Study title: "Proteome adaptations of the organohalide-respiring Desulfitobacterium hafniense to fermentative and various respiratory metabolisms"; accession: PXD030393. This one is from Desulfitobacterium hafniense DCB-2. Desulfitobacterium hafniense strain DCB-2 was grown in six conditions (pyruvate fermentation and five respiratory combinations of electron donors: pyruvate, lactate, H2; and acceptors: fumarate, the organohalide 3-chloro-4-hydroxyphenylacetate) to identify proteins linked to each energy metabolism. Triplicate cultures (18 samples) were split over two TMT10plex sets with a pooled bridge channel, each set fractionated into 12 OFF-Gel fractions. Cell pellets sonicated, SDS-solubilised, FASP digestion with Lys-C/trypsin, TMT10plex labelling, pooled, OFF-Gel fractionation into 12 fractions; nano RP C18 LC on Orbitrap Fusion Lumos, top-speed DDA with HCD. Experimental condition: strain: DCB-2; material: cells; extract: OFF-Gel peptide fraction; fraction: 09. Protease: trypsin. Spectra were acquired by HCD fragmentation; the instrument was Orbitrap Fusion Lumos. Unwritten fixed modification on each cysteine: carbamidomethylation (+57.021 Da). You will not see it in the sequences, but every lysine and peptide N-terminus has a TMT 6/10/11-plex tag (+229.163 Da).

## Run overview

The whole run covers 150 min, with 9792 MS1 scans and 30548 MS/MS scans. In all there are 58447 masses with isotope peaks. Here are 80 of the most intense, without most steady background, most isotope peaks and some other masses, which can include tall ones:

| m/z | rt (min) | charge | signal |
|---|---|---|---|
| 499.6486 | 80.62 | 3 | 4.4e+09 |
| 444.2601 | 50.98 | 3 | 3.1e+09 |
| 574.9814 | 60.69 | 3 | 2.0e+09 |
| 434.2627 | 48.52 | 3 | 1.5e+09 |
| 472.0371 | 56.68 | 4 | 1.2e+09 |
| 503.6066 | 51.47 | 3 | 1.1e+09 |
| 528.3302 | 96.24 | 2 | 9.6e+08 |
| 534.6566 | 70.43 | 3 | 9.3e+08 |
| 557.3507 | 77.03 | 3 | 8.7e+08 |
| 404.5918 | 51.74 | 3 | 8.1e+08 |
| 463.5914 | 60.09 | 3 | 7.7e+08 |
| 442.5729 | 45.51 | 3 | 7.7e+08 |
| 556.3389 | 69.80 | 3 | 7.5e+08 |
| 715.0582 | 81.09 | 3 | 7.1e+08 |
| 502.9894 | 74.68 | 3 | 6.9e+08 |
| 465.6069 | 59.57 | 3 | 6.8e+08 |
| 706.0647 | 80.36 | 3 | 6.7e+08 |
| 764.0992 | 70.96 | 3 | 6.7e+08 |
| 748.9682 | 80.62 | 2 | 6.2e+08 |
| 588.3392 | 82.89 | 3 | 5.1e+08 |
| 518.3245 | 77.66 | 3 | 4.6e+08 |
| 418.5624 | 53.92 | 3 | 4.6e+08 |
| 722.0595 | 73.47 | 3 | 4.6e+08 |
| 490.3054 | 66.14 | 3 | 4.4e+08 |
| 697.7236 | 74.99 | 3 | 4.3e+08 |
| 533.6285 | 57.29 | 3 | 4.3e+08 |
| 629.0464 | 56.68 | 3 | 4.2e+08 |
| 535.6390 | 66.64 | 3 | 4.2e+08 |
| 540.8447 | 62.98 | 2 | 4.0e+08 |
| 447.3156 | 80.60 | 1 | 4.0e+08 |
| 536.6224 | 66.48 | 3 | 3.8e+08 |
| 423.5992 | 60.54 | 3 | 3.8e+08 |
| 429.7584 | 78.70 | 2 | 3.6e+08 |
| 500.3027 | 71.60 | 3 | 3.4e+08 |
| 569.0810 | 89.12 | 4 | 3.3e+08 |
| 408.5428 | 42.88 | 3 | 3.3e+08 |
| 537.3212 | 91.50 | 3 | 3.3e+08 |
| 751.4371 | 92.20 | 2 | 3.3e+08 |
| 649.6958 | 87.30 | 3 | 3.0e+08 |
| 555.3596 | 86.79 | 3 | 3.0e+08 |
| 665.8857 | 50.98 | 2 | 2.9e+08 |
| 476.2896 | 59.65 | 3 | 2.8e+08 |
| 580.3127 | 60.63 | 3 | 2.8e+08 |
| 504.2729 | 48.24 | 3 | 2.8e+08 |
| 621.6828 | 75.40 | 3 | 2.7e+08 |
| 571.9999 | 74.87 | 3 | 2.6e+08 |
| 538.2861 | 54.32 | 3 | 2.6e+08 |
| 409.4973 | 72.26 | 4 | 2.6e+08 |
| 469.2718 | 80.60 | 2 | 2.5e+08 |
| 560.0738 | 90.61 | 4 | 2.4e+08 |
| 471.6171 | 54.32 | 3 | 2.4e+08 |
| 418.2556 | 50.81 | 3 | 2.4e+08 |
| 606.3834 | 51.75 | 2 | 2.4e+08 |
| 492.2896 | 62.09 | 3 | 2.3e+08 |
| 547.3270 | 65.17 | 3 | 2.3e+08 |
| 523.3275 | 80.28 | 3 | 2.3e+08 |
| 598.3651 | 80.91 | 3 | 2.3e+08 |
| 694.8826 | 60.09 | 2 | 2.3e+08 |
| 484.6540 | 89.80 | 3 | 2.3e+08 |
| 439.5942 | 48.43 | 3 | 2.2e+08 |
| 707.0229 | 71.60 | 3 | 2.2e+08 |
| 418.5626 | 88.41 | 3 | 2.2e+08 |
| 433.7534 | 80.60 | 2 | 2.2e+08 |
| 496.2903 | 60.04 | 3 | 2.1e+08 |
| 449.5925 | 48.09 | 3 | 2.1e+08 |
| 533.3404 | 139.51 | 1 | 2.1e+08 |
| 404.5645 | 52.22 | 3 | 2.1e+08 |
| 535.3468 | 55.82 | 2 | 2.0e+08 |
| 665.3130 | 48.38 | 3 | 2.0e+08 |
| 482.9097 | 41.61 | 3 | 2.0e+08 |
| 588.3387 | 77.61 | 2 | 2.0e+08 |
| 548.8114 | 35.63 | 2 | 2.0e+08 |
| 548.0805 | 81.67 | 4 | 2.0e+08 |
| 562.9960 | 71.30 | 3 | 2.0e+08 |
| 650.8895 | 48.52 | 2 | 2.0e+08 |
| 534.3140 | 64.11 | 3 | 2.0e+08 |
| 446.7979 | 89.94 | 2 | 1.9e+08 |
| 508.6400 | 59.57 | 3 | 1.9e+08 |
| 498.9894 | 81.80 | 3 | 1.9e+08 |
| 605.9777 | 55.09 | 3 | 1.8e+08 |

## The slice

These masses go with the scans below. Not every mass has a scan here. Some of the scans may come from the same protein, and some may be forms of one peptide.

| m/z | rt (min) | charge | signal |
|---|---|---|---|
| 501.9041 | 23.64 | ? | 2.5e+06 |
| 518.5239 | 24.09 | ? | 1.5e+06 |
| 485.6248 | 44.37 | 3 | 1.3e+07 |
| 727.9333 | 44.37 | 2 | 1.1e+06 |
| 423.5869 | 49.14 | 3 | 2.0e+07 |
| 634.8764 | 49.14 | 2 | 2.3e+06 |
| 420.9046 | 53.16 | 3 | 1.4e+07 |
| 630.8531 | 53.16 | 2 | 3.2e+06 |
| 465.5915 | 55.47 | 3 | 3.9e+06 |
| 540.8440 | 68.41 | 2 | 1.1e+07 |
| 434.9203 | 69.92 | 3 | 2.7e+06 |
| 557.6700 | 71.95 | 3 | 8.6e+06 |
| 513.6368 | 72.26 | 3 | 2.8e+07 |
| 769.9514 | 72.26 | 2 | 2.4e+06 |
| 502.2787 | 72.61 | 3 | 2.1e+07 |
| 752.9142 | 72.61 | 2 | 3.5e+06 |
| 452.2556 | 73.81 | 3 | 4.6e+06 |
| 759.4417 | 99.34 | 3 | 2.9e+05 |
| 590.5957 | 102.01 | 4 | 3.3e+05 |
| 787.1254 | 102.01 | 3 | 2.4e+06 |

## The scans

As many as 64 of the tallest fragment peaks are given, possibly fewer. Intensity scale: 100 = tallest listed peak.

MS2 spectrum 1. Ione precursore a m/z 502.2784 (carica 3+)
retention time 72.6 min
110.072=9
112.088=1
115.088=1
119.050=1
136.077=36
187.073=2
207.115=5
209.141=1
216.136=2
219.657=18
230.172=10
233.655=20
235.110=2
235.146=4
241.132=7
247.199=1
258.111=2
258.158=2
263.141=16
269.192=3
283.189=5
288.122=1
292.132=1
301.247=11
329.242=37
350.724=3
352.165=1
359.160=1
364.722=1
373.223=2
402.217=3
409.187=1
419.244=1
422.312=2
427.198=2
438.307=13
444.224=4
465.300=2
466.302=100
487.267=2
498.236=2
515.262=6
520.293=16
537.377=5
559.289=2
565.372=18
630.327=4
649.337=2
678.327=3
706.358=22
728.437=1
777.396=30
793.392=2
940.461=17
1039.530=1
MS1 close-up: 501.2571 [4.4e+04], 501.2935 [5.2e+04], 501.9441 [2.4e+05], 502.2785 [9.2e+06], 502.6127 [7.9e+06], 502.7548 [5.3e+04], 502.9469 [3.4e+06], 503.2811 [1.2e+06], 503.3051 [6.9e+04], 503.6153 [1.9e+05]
Matches:
- VHVYAGETRPF	very high, 99%
Peak assignments:
110.07 → Imm-H
112.09 → Imm-R-NH3
136.08 → Imm-Y
187.07 → int(GE)
207.12 → int(YA-CO)
230.17 → whole tag
233.66 → b2^2+
235.11 → int(YA)
258.11 → int(AGE)
258.16 → int(TR)
263.14 → y2
283.19 → b3^2+
288.12 → int(GET)
292.13 → int(YAG)
301.25 → a1
329.24 → b1
359.16 → int(AGET)
364.72 → b4^2+
402.22 → y3-NH3
419.24 → y3
438.31 → a2
444.22 → int(GETR)
466.30 → b2
520.29 → y4
537.38 → a3
565.37 → b3
649.34 → y5
706.36 → y6
728.44 → b4
777.40 → y7
940.46 → y8
1039.53 → y9

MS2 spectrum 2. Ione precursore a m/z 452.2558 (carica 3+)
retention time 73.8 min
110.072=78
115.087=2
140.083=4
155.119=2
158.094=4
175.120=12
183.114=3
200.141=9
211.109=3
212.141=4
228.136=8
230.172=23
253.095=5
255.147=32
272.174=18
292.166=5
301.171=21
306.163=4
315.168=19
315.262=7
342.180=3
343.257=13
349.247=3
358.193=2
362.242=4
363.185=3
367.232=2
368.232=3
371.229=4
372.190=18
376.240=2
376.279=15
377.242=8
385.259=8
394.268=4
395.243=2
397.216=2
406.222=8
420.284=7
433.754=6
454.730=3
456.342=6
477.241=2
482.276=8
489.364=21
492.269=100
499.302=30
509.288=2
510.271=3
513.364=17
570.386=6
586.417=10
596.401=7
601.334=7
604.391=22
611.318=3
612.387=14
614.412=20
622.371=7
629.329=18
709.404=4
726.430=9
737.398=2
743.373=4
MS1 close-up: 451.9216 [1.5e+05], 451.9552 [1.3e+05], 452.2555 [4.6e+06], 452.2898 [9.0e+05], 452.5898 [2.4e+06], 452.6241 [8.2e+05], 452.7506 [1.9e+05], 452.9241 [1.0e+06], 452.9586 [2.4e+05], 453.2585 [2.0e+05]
Matches:
- FDHNINLPR	very high, 99%
Peak assignments:
110.07 → Imm-H
158.09 → y1-NH3
175.12 → y1
200.14 → int(NI-CO)
228.14 → int(NI)
230.17 → whole tag
253.10 → int(DH)
255.15 → y2-NH3
272.17 → y2
306.16 → b3-H2O^2+
315.17 → b3^2+
342.18 → int(NIN)
349.25 → a1
363.19 → b4-H2O^2+
368.23 → y3-NH3
372.19 → b4^2+
377.24 → b1
385.26 → y3
477.24 → b6-NH3^2+
482.28 → y4-NH3
492.27 → b2
499.30 → y4
601.33 → a3
611.32 → b3-H2O
612.39 → y5
629.33 → b3
709.40 → y6-NH3
726.43 → y6
743.37 → b4

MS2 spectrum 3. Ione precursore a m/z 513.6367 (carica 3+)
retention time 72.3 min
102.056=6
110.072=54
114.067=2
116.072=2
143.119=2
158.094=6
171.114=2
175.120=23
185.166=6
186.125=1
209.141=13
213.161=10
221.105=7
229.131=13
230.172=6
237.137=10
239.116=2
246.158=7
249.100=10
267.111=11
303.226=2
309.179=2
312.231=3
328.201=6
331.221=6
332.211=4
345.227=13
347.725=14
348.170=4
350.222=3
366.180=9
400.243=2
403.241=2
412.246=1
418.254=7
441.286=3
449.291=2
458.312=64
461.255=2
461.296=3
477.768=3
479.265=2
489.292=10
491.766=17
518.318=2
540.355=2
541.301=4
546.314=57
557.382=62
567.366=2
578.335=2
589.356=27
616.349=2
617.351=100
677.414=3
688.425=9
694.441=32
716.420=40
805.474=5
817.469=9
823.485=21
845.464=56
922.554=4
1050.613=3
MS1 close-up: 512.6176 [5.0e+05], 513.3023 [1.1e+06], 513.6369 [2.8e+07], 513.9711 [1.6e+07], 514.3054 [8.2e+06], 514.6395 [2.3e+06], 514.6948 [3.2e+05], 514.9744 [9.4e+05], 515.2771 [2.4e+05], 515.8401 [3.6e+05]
Matches:
- TSAGAVEHVLVAR	very high, 99%
Peak assignments:
102.06 → Imm-E
110.07 → Imm-H
143.12 → int(AV-CO)
158.09 → y1-NH3
171.11 → int(AV)
175.12 → y1
185.17 → int(VL-CO)
209.14 → int(HV-CO)
213.16 → int(VL)
229.13 → y2-NH3
230.17 → whole tag
237.14 → int(HV)
239.12 → int(EH-CO)
246.16 → y2
249.10 → int(EH-H2O)
267.11 → int(EH)
303.23 → a1
312.23 → int(VLV)
328.20 → y3-NH3
331.22 → b1
345.23 → y3
347.73 → y6^2+
348.17 → int(VEH-H2O)
350.22 → int(HVL)
366.18 → int(VEH)
400.24 → b2-H2O
403.24 → y7-H2O^2+
412.25 → y7^2+
418.25 → b2
441.29 → y4-NH3
449.29 → int(HVLV)
458.31 → y4
461.30 → a3
479.27 → int(EHVL)
489.29 → b3
491.77 → b8^2+
518.32 → a4
540.36 → y5-NH3
541.30 → b9^2+
546.31 → b4
557.38 → y5
589.36 → a5
617.35 → b5
677.41 → y6-NH3
688.43 → a6
694.44 → y6
716.42 → b6
805.47 → y7-H2O
817.47 → a7
823.49 → y7
845.46 → b7
922.55 → y8
1050.61 → y10

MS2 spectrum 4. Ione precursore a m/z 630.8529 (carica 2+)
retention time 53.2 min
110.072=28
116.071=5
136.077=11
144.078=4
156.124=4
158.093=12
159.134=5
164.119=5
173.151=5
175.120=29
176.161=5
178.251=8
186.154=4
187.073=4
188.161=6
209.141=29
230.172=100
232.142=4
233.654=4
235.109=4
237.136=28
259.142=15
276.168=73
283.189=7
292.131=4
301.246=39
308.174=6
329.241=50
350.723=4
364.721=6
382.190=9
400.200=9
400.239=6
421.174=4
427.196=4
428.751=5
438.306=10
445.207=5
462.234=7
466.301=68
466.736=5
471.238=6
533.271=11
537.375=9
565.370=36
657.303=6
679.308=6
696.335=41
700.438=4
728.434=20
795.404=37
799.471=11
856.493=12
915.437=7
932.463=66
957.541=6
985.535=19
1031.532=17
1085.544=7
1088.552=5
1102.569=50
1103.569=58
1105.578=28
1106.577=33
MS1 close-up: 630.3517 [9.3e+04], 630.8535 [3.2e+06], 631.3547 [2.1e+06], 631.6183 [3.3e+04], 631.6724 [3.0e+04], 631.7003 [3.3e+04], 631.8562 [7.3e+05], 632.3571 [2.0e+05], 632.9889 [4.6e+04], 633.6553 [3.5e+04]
Compared with scan 1, this peptide measures about 244.12 Da lighter. The peaks in common include that scan's b1, b2, b3, b4 and b4^2+. Shifted by that mass: scan 1's y3 to 175.12 (y1 here), y4 to 276.17 (y2 here), y6 to 462.23 (y4 here), y7 to 533.27 (y5 here), y8 to 696.34 (y6 here).
Matches:
- VHVYAGETR	very high, 99%
Peak assignments:
110.07 → Imm-H
136.08 → Imm-Y
158.09 → y1-NH3
175.12 → y1
187.07 → int(GE)
209.14 → int(HV-CO)
230.17 → whole tag
235.11 → int(YA)
237.14 → int(HV)
259.14 → y2-NH3
276.17 → y2
292.13 → int(YAG)
301.25 → a1
329.24 → b1
364.72 → b4^2+
400.20 → int(HVY)
400.24 → b5^2+
421.17 → int(YAGE)
428.75 → b6^2+
438.31 → a2
445.21 → y4-NH3
462.23 → y4
466.30 → b2
466.74 → y8^2+
471.24 → int(HVYA)
533.27 → y5
537.38 → a3
565.37 → b3
679.31 → y6-NH3
696.34 → y6
700.44 → a4
728.43 → b4
795.40 → y7
799.47 → b5
856.49 → b6
915.44 → y8-NH3
932.46 → y8
957.54 → a7
985.54 → b7

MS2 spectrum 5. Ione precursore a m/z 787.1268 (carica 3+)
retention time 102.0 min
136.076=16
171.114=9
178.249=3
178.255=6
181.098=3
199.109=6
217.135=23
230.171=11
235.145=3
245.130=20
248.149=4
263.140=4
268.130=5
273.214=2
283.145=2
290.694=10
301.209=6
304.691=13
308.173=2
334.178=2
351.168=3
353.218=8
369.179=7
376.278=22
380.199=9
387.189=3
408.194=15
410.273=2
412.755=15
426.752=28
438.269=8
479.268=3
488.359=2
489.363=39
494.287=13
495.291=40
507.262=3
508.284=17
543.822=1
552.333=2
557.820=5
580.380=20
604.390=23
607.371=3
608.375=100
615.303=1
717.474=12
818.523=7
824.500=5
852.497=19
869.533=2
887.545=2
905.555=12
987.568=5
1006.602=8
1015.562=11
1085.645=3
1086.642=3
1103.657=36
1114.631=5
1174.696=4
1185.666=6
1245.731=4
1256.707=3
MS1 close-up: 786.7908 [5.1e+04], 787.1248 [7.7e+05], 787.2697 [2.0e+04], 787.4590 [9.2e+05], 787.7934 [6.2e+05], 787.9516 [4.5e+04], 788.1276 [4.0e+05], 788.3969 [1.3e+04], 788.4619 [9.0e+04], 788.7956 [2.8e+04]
Matches:
- AHGIPFYVAAPTSTIDLK	very high, 99%
Peak assignments:
136.08 → Imm-Y
171.11 → int(GI)
181.10 → int(PT-H2O)
199.11 → int(PT)
217.14 → int(PF-CO)
230.17 → whole tag
235.15 → int(YV-CO)
245.13 → int(PF)
248.15 → b3^2+
263.14 → int(YV)
273.21 → a1
301.21 → b1
304.69 → b4^2+
308.17 → int(HGI)
334.18 → int(YVA)
353.22 → b5^2+
376.28 → y1
387.19 → int(PTST)
408.19 → int(PFY)
410.27 → a2
426.75 → b6^2+
438.27 → b2
489.36 → y2
495.29 → b3
507.26 → int(PFYV)
508.28 → b7^2+
543.82 → y8-NH3^2+
552.33 → y8^2+
557.82 → b8^2+
580.38 → a4
604.39 → y3
608.38 → b4
615.30 → int(PTSTID)
717.47 → y4
818.52 → y5
824.50 → a6
852.50 → b6
887.55 → y6-H2O
905.56 → y6
987.57 → a7
1006.60 → y7
1015.56 → b7
1085.65 → y8-H2O
1086.64 → a8
1103.66 → y8
1114.63 → b8
1174.70 → y9
1185.67 → b9
1245.73 → y10
1256.71 → b10

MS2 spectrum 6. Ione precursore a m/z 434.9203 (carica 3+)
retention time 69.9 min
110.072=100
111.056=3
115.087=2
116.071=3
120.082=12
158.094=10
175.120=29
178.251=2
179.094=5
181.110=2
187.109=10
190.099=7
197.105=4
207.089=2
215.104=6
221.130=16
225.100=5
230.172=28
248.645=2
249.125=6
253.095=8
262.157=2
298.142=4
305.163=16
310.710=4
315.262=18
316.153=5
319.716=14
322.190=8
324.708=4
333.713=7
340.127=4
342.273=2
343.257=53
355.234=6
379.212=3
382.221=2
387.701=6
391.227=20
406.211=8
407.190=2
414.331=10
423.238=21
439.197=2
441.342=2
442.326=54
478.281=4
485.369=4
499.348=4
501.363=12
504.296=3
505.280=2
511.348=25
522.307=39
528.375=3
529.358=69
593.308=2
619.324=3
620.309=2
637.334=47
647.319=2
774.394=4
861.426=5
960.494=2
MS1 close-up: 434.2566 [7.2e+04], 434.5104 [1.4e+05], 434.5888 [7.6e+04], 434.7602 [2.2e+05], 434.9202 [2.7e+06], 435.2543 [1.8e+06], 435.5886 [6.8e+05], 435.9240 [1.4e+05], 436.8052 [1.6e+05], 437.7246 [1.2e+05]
Matches:
- LVSHDVTFR	very high, 99%
Peak assignments:
110.07 → Imm-H
120.08 → Imm-F
158.09 → y1-NH3
175.12 → y1
187.11 → int(VS)
197.11 → int(SH-CO)
207.09 → int(SH-H2O)
215.10 → int(DV)
221.13 → int(TF-CO)
225.10 → int(SH)
230.17 → whole tag
249.13 → int(TF)
253.10 → int(HD)
298.14 → int(DVT-H2O)
305.16 → y2-NH3
315.26 → a1
316.15 → int(DVT)
322.19 → y2
324.71 → b4-H2O^2+
333.71 → b4^2+
340.13 → int(SHD)
343.26 → b1
382.22 → b5-H2O^2+
387.70 → y6^2+
391.23 → b5^2+
406.21 → y3-NH3
414.33 → a2
423.24 → y3
439.20 → int(VSHD)
442.33 → b2
501.36 → a3
504.30 → y4-H2O
505.28 → y4-NH3
511.35 → b3-H2O
522.31 → y4
529.36 → b3
619.32 → y5-H2O
620.31 → y5-NH3
637.33 → y5
774.39 → y6
861.43 → y7
960.49 → y8

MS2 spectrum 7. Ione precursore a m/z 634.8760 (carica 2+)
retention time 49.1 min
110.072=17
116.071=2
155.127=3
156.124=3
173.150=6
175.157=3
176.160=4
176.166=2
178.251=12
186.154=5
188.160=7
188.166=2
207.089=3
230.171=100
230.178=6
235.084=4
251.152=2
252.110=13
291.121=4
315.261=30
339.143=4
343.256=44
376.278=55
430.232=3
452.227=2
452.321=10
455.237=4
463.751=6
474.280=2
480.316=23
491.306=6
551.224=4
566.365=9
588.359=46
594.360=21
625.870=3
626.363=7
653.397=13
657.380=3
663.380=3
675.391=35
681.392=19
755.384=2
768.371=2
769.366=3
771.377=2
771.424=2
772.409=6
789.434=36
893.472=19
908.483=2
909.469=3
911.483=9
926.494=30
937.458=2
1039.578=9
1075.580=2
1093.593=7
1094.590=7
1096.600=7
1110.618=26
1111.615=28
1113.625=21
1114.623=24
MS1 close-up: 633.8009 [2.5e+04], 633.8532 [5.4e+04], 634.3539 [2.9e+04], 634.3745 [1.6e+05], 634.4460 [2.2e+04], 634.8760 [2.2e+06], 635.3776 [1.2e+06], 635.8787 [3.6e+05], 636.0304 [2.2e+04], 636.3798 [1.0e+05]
Matches:
- LHNSPDK	very high, 99%
Peak assignments:
110.07 → Imm-H
230.17 → whole tag
252.11 → int(HN)
315.26 → a1
339.14 → int(HNS)
343.26 → b1
376.28 → y1
452.32 → a2
455.24 → y6-NH3^2+
463.75 → y6^2+
474.28 → y2-NH3
480.32 → b2
491.31 → y2
566.37 → a3
588.36 → y3
594.36 → b3
625.87 → p-H2O^2+
626.36 → p-NH3^2+
653.40 → a4
657.38 → y4-H2O
663.38 → b4-H2O
675.39 → y4
681.39 → b4
771.42 → y5-H2O
772.41 → y5-NH3
789.43 → y5
893.47 → b6
908.48 → y6-H2O
909.47 → y6-NH3
926.49 → y6

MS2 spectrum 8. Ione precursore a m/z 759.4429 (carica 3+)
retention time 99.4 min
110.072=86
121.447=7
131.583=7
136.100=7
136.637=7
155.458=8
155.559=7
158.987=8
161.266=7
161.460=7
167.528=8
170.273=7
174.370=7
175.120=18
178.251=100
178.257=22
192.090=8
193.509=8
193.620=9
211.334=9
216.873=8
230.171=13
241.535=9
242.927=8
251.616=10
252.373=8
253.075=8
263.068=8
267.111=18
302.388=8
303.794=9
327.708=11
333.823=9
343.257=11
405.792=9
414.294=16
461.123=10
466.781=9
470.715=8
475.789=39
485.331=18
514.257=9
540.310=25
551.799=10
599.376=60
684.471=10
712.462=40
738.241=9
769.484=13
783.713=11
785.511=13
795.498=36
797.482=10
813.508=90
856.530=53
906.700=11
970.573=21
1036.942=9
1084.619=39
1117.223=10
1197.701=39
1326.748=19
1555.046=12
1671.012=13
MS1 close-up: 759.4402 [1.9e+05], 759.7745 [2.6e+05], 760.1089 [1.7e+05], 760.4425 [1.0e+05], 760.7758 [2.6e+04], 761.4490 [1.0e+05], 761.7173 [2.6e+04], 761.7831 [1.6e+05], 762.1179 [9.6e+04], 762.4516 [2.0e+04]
Matches:
- LAANLTHEINNPTGIILSR	very high, 99%
Peak assignments:
110.07 → Imm-H
175.12 → y1
230.17 → whole tag
267.11 → int(HE)
343.26 → b1
414.29 → b2
466.78 → b7-H2O^2+
475.79 → b7^2+
485.33 → b3
540.31 → b8^2+
599.38 → b4
712.46 → b5
785.51 → a6
795.50 → b6-H2O
813.51 → b6
856.53 → y8
970.57 → y9
1084.62 → y10
1197.70 → y11
1326.75 → y12

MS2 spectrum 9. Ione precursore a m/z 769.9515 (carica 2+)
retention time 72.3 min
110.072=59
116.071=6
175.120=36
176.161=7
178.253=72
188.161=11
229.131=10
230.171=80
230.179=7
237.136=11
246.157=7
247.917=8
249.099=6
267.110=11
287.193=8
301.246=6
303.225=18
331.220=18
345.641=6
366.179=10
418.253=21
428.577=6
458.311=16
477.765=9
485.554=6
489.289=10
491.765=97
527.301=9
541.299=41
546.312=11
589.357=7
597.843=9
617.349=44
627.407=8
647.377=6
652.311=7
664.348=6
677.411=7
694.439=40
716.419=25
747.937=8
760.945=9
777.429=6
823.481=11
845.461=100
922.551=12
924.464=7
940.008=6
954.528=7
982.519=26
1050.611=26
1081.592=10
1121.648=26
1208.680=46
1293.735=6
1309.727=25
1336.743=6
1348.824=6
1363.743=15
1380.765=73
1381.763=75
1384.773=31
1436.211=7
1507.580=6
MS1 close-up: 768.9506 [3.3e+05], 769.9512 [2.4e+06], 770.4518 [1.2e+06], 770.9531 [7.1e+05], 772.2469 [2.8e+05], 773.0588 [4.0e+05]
Same neutral mass as scan 3, in a different charge state and at about the same time. Shared peaks include that scan's b9^2+, y1, y2, y4, y6, y7, y8 and y10.
Matches:
- TSAGAVEHVLVAR	very high, 99%
Peak assignments:
110.07 → Imm-H
175.12 → y1
229.13 → y2-NH3
230.17 → whole tag
237.14 → int(HV)
246.16 → y2
249.10 → int(EH-H2O)
267.11 → int(EH)
303.23 → a1
331.22 → b1
366.18 → int(VEH)
418.25 → b2
458.31 → y4
489.29 → b3
491.77 → b8^2+
541.30 → b9^2+
546.31 → b4
589.36 → a5
597.84 → b10^2+
617.35 → b5
647.38 → b11^2+
677.41 → y6-NH3
694.44 → y6
716.42 → b6
760.95 → p-H2O^2+
823.48 → y7
845.46 → b7
922.55 → y8
954.53 → a8
982.52 → b8
1050.61 → y10
1081.59 → b9
1121.65 → y11
1208.68 → y12
1293.74 → b11

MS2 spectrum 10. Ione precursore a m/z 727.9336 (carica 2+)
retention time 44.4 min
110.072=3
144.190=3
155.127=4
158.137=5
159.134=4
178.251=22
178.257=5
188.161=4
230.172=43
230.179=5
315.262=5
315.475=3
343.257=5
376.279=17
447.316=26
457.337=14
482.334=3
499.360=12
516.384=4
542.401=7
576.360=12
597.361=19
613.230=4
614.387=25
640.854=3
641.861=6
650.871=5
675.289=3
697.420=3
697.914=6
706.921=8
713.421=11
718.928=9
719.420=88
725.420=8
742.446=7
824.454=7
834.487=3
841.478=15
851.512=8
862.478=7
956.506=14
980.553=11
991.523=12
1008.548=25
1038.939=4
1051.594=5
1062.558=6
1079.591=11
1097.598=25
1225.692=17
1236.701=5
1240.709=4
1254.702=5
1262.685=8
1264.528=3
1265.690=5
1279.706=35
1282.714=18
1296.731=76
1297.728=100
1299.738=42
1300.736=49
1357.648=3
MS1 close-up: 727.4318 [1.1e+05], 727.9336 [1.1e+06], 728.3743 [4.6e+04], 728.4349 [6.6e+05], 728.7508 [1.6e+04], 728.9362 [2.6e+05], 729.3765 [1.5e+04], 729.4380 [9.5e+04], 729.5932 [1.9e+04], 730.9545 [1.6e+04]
Matches:
- LRDQHEAK	very high, 99%
Peak assignments:
110.07 → Imm-H
230.17 → whole tag
315.26 → a1
343.26 → b1
376.28 → y1
447.32 → y2
482.33 → b2-NH3
499.36 → b2
576.36 → y3
597.36 → b3-NH3
614.39 → b3
713.42 → y4
718.93 → p-H2O^2+
719.42 → p-NH3^2+
725.42 → b4-NH3
742.45 → b4
824.45 → y5-NH3
841.48 → y5
862.48 → b5-NH3
956.51 → y6
980.55 → a6
991.52 → b6-NH3
1008.55 → b6
1051.59 → a7
1062.56 → b7-NH3
1079.59 → b7

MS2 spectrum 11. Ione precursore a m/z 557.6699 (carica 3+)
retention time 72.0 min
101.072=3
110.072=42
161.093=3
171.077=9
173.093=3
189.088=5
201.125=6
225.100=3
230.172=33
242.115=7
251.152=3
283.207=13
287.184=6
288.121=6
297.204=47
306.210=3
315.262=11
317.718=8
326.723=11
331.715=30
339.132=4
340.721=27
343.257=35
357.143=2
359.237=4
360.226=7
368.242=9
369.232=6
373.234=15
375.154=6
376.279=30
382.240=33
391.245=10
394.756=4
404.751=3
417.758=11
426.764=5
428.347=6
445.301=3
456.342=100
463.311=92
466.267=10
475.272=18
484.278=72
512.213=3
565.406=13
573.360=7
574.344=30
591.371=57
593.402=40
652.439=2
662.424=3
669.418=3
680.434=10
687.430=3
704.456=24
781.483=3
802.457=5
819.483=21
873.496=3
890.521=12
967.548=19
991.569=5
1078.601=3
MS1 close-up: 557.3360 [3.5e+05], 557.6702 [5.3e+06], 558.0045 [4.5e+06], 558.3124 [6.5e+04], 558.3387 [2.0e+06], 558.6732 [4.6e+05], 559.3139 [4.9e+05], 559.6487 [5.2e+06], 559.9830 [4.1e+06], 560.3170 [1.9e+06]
Matches:
- ILHSTADLQSK	very high, 99%
Peak assignments:
101.07 → Imm-Q
110.07 → Imm-H
161.09 → int(ST-CO)
171.08 → int(ST-H2O)
173.09 → int(TA)
189.09 → int(ST)
225.10 → int(HS)
230.17 → whole tag
251.15 → int(LH)
287.18 → y3-H2O^2+
288.12 → int(TAD)
297.20 → b3^2+
315.26 → a1
331.72 → b4-H2O^2+
340.72 → b4^2+
343.26 → b1
375.15 → int(STAD)
376.28 → y1
382.24 → b5-H2O^2+
391.25 → b5^2+
417.76 → b6-H2O^2+
426.76 → b6^2+
428.35 → a2
445.30 → y2-H2O
456.34 → b2
463.31 → y2
475.27 → b7-H2O^2+
484.28 → b7^2+
565.41 → a3
573.36 → y3-H2O
574.34 → y3-NH3
591.37 → y3
593.40 → b3
652.44 → a4
662.42 → b4-H2O
680.43 → b4
687.43 → y4-NH3
704.46 → y4
781.48 → b5
802.46 → y5-NH3
819.48 → y5
873.50 → y6-NH3
890.52 → y6
967.55 → b7
991.57 → y7
1078.60 → y8

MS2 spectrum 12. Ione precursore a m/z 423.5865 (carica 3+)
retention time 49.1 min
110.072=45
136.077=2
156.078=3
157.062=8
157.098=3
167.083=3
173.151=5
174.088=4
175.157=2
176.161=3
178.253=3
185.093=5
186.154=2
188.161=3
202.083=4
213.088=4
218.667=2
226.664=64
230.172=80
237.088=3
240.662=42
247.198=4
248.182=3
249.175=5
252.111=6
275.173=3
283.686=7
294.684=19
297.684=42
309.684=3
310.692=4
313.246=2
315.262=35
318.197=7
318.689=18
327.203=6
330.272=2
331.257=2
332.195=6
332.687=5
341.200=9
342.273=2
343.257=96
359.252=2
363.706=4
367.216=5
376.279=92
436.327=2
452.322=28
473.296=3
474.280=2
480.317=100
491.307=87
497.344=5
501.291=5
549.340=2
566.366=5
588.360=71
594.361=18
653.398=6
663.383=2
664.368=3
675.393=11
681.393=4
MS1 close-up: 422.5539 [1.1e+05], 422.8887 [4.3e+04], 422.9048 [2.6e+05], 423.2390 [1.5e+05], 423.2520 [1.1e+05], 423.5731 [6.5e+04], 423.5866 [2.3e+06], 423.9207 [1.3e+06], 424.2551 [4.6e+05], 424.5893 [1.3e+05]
Same neutral mass as scan 7, in a different charge state and at about the same time. Recurring here: scan 7's b1, b2, b3, b4, y1, y2, y3 and y4.
Matches:
- LHNSPDK	very high, 99%
Peak assignments:
110.07 → Imm-H
157.10 → int(SP-CO)
167.08 → int(SP-H2O)
174.09 → int(NS-CO)
185.09 → int(SP)
202.08 → int(NS)
213.09 → int(PD)
230.17 → whole tag
240.66 → b2^2+
252.11 → int(HN)
294.68 → y3^2+
297.68 → b3^2+
315.26 → a1
332.20 → b4-H2O^2+
332.69 → b4-NH3^2+
341.20 → b4^2+
343.26 → b1
359.25 → y1-NH3
376.28 → y1
452.32 → a2
473.30 → y2-H2O
474.28 → y2-NH3
480.32 → b2
491.31 → y2
566.37 → a3
588.36 → y3
594.36 → b3
653.40 → a4
663.38 → b4-H2O
664.37 → b4-NH3
675.39 → y4
681.39 → b4

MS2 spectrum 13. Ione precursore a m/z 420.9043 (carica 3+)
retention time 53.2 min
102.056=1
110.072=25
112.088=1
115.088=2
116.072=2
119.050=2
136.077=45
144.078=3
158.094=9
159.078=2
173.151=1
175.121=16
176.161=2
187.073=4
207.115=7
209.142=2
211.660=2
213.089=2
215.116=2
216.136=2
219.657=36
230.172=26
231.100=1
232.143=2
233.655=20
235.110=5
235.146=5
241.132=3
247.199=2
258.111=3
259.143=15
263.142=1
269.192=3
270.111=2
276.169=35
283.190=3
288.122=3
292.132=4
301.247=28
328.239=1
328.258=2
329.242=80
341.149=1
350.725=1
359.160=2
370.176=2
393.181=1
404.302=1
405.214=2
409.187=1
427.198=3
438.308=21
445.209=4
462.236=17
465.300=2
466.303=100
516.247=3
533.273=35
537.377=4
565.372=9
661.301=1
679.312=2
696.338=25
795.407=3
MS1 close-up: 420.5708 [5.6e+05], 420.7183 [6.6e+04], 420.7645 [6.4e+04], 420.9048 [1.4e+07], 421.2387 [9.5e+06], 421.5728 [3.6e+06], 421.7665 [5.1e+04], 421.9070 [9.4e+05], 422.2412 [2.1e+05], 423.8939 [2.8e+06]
The same neutral mass as scan 4, at another charge and at about the same time. Recurring here: that scan's b2, b3, y1, y2, y4, y5, y6 and y7.
Matches:
- VHVYAGETR	very high, 99%
Peak assignments:
102.06 → Imm-E
110.07 → Imm-H
112.09 → Imm-R-NH3
136.08 → Imm-Y
158.09 → y1-NH3
159.08 → int(GE-CO)
175.12 → y1
187.07 → int(GE)
207.12 → int(YA-CO)
213.09 → int(ET-H2O)
230.17 → whole tag
231.10 → int(ET)
233.66 → b2^2+
235.11 → int(YA)
235.15 → int(VY-CO)
258.11 → int(AGE)
259.14 → y2-NH3
263.14 → int(VY)
270.11 → int(GET-H2O)
276.17 → y2
283.19 → b3^2+
288.12 → int(GET)
292.13 → int(YAG)
301.25 → a1
329.24 → b1
359.16 → int(AGET)
405.21 → y3
438.31 → a2
445.21 → y4-NH3
462.24 → y4
466.30 → b2
516.25 → y5-NH3
533.27 → y5
537.38 → a3
565.37 → b3
679.31 → y6-NH3
696.34 → y6
795.41 → y7

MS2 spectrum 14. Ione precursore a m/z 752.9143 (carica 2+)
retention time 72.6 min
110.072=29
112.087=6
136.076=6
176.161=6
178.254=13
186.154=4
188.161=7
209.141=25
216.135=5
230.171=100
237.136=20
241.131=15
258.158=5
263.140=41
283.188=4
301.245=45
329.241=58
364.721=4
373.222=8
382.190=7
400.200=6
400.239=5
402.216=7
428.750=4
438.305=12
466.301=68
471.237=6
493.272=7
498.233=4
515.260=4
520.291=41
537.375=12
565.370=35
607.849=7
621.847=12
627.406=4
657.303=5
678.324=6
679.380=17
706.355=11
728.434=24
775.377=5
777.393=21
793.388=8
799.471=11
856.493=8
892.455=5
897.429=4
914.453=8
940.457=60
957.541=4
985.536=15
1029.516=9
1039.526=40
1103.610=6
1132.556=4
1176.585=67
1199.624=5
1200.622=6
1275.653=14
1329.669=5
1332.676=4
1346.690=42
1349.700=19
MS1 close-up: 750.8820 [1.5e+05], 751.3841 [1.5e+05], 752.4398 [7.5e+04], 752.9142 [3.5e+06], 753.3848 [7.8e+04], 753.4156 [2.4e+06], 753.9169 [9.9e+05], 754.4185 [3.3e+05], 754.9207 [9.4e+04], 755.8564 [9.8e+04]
Same neutral mass as scan 1, in a different charge state and at about the same time. Shared peaks include that scan's b3, b4, y2, y4, y6, y7, y8 and y9.
Matches:
- VHVYAGETRPF	very high, 99%
Peak assignments:
110.07 → Imm-H
112.09 → Imm-R-NH3
136.08 → Imm-Y
209.14 → int(HV-CO)
230.17 → whole tag
237.14 → int(HV)
258.16 → int(TR)
263.14 → y2
301.25 → a1
329.24 → b1
400.20 → int(HVY)
400.24 → b5^2+
402.22 → y3-NH3
428.75 → b6^2+
438.31 → a2
466.30 → b2
471.24 → int(HVYA)
493.27 → b7^2+
520.29 → y4
537.38 → a3
565.37 → b3
621.85 → b9^2+
706.36 → y6
728.43 → b4
777.39 → y7
799.47 → b5
856.49 → b6
940.46 → y8
957.54 → a7
985.54 → b7
1039.53 → y9
1176.59 → y10

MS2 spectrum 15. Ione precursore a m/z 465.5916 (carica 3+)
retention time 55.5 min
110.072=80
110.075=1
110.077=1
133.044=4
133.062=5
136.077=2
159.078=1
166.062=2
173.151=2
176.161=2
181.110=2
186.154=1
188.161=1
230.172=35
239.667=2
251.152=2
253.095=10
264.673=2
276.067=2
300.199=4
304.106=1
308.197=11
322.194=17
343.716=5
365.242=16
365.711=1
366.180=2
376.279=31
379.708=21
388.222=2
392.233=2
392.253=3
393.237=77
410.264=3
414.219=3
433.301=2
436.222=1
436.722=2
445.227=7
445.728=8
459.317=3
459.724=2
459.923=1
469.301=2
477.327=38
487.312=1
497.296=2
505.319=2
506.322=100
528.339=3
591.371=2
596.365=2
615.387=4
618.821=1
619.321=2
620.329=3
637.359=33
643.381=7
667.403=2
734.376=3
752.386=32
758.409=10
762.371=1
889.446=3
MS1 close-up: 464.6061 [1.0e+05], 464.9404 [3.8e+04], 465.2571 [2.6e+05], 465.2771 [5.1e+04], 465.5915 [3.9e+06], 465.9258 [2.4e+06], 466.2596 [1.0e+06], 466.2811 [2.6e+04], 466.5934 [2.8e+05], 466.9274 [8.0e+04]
Matches:
- YIHDCTK	very high, 99%
Peak assignments:
110.07 → Imm-H
133.04 → Imm-C(cam)
136.08 → Imm-Y
230.17 → whole tag
251.15 → int(IH)
253.10 → int(HD)
276.07 → int(DC)
322.19 → b3^2+
365.24 → a1
366.18 → int(IHD)
376.28 → y1
379.71 → b4^2+
393.24 → b1
436.22 → y5-H2O^2+
445.23 → y5^2+
445.73 → y5^2+ 13C
459.32 → y2-H2O
459.72 → b5^2+
477.33 → y2
506.32 → b2
615.39 → a3
620.33 → y3-NH3
637.36 → y3
643.38 → b3
734.38 → y4-H2O
752.39 → y4
758.41 → b4
889.45 → y5

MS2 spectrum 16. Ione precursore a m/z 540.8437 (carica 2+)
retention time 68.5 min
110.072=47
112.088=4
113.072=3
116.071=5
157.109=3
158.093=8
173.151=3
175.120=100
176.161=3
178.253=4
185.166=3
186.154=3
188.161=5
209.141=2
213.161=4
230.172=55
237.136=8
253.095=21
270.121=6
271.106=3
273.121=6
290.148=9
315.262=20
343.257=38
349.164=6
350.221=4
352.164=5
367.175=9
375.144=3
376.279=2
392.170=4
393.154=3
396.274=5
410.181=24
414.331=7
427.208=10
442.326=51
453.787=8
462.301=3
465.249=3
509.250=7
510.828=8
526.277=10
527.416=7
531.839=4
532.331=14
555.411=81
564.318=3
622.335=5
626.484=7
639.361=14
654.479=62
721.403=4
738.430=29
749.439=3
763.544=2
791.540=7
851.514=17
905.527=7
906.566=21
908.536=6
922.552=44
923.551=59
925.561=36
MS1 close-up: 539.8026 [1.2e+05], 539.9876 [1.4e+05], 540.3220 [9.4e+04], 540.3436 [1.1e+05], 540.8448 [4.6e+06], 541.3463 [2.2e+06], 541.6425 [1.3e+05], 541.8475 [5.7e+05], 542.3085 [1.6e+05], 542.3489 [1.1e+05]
Matches:
- LVLVHDR	very high, 99%
Peak assignments:
110.07 → Imm-H
112.09 → Imm-R-NH3
157.11 → y1-H2O
158.09 → y1-NH3
175.12 → y1
185.17 → int(VL-CO)
209.14 → int(VH-CO)
213.16 → int(VL)
230.17 → whole tag
237.14 → int(VH)
253.10 → int(HD)
273.12 → y2-NH3
290.15 → y2
315.26 → a1
343.26 → b1
350.22 → int(LVH)
352.16 → int(VHD)
396.27 → b5^2+
410.18 → y3-NH3
414.33 → a2
427.21 → y3
442.33 → b2
453.79 → b6^2+
465.25 → int(LVHD)
509.25 → y4-NH3
526.28 → y4
527.42 → a3
531.84 → p-H2O^2+
532.33 → p-NH3^2+
555.41 → b3
622.34 → y5-NH3
626.48 → a4
639.36 → y5
654.48 → b4
721.40 → y6-NH3
738.43 → y6
763.54 → a5
791.54 → b5
906.57 → b6

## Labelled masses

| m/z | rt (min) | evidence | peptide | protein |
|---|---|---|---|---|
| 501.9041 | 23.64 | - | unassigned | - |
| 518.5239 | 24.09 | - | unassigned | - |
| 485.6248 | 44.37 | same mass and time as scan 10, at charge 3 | LRDQHEAK | mtnA |
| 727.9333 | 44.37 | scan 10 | LRDQHEAK | mtnA |
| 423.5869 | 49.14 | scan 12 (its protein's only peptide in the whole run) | LHNSPDK | Rhamnan synthesis F (B8FVR3) (rests on one peptide) |
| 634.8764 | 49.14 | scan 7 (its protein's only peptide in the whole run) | LHNSPDK | Rhamnan synthesis F (B8FVR3) (rests on one peptide) |
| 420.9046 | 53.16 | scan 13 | VHVYAGETR | mtnA |
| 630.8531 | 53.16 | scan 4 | VHVYAGETR | mtnA |
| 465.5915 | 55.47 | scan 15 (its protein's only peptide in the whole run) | YIHDCTK | AAA ATPase (B8FRF3) (rests on one peptide) |
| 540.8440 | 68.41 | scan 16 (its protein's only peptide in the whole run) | LVLVHDR | minE (rests on one peptide) |
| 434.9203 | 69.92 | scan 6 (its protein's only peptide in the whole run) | LVSHDVTFR | ABC transporter, CydDC cysteine exporter (CydDC-E) family, permease/ATP-binding protein CydC (B8G251) (rests on one peptide) |
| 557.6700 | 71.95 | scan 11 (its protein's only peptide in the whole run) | ILHSTADLQSK | Arsenite methyltransferase (B8G075) (rests on one peptide) |
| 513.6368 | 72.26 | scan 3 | TSAGAVEHVLVAR | RNA methyltransferase, TrmH family, group 3 (B8G1U5) |
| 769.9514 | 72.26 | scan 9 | TSAGAVEHVLVAR | RNA methyltransferase, TrmH family, group 3 (B8G1U5) |
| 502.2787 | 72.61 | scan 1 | VHVYAGETRPF | mtnA |
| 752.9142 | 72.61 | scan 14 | VHVYAGETRPF | mtnA |
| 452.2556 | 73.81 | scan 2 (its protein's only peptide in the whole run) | FDHNINLPR | Uncharacterized protein (B8FZG5) (rests on one peptide) |
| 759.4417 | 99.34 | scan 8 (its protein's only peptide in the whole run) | LAANLTHEINNPTGIILSR | histidine kinase (B8FZI2) (rests on one peptide) |
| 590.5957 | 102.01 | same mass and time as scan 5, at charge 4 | AHGIPFYVAAPTSTIDLK | mtnA |
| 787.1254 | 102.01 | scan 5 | AHGIPFYVAAPTSTIDLK | mtnA |

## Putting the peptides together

- Scans 1, 4, 5, 10, 13 and 14: 4 peptides of Methylthioribose-1-phosphate isomerase (mtnA, B8FRM1). These scans cover residues 103-110, 182-192 and 258-275 of its 345 residues.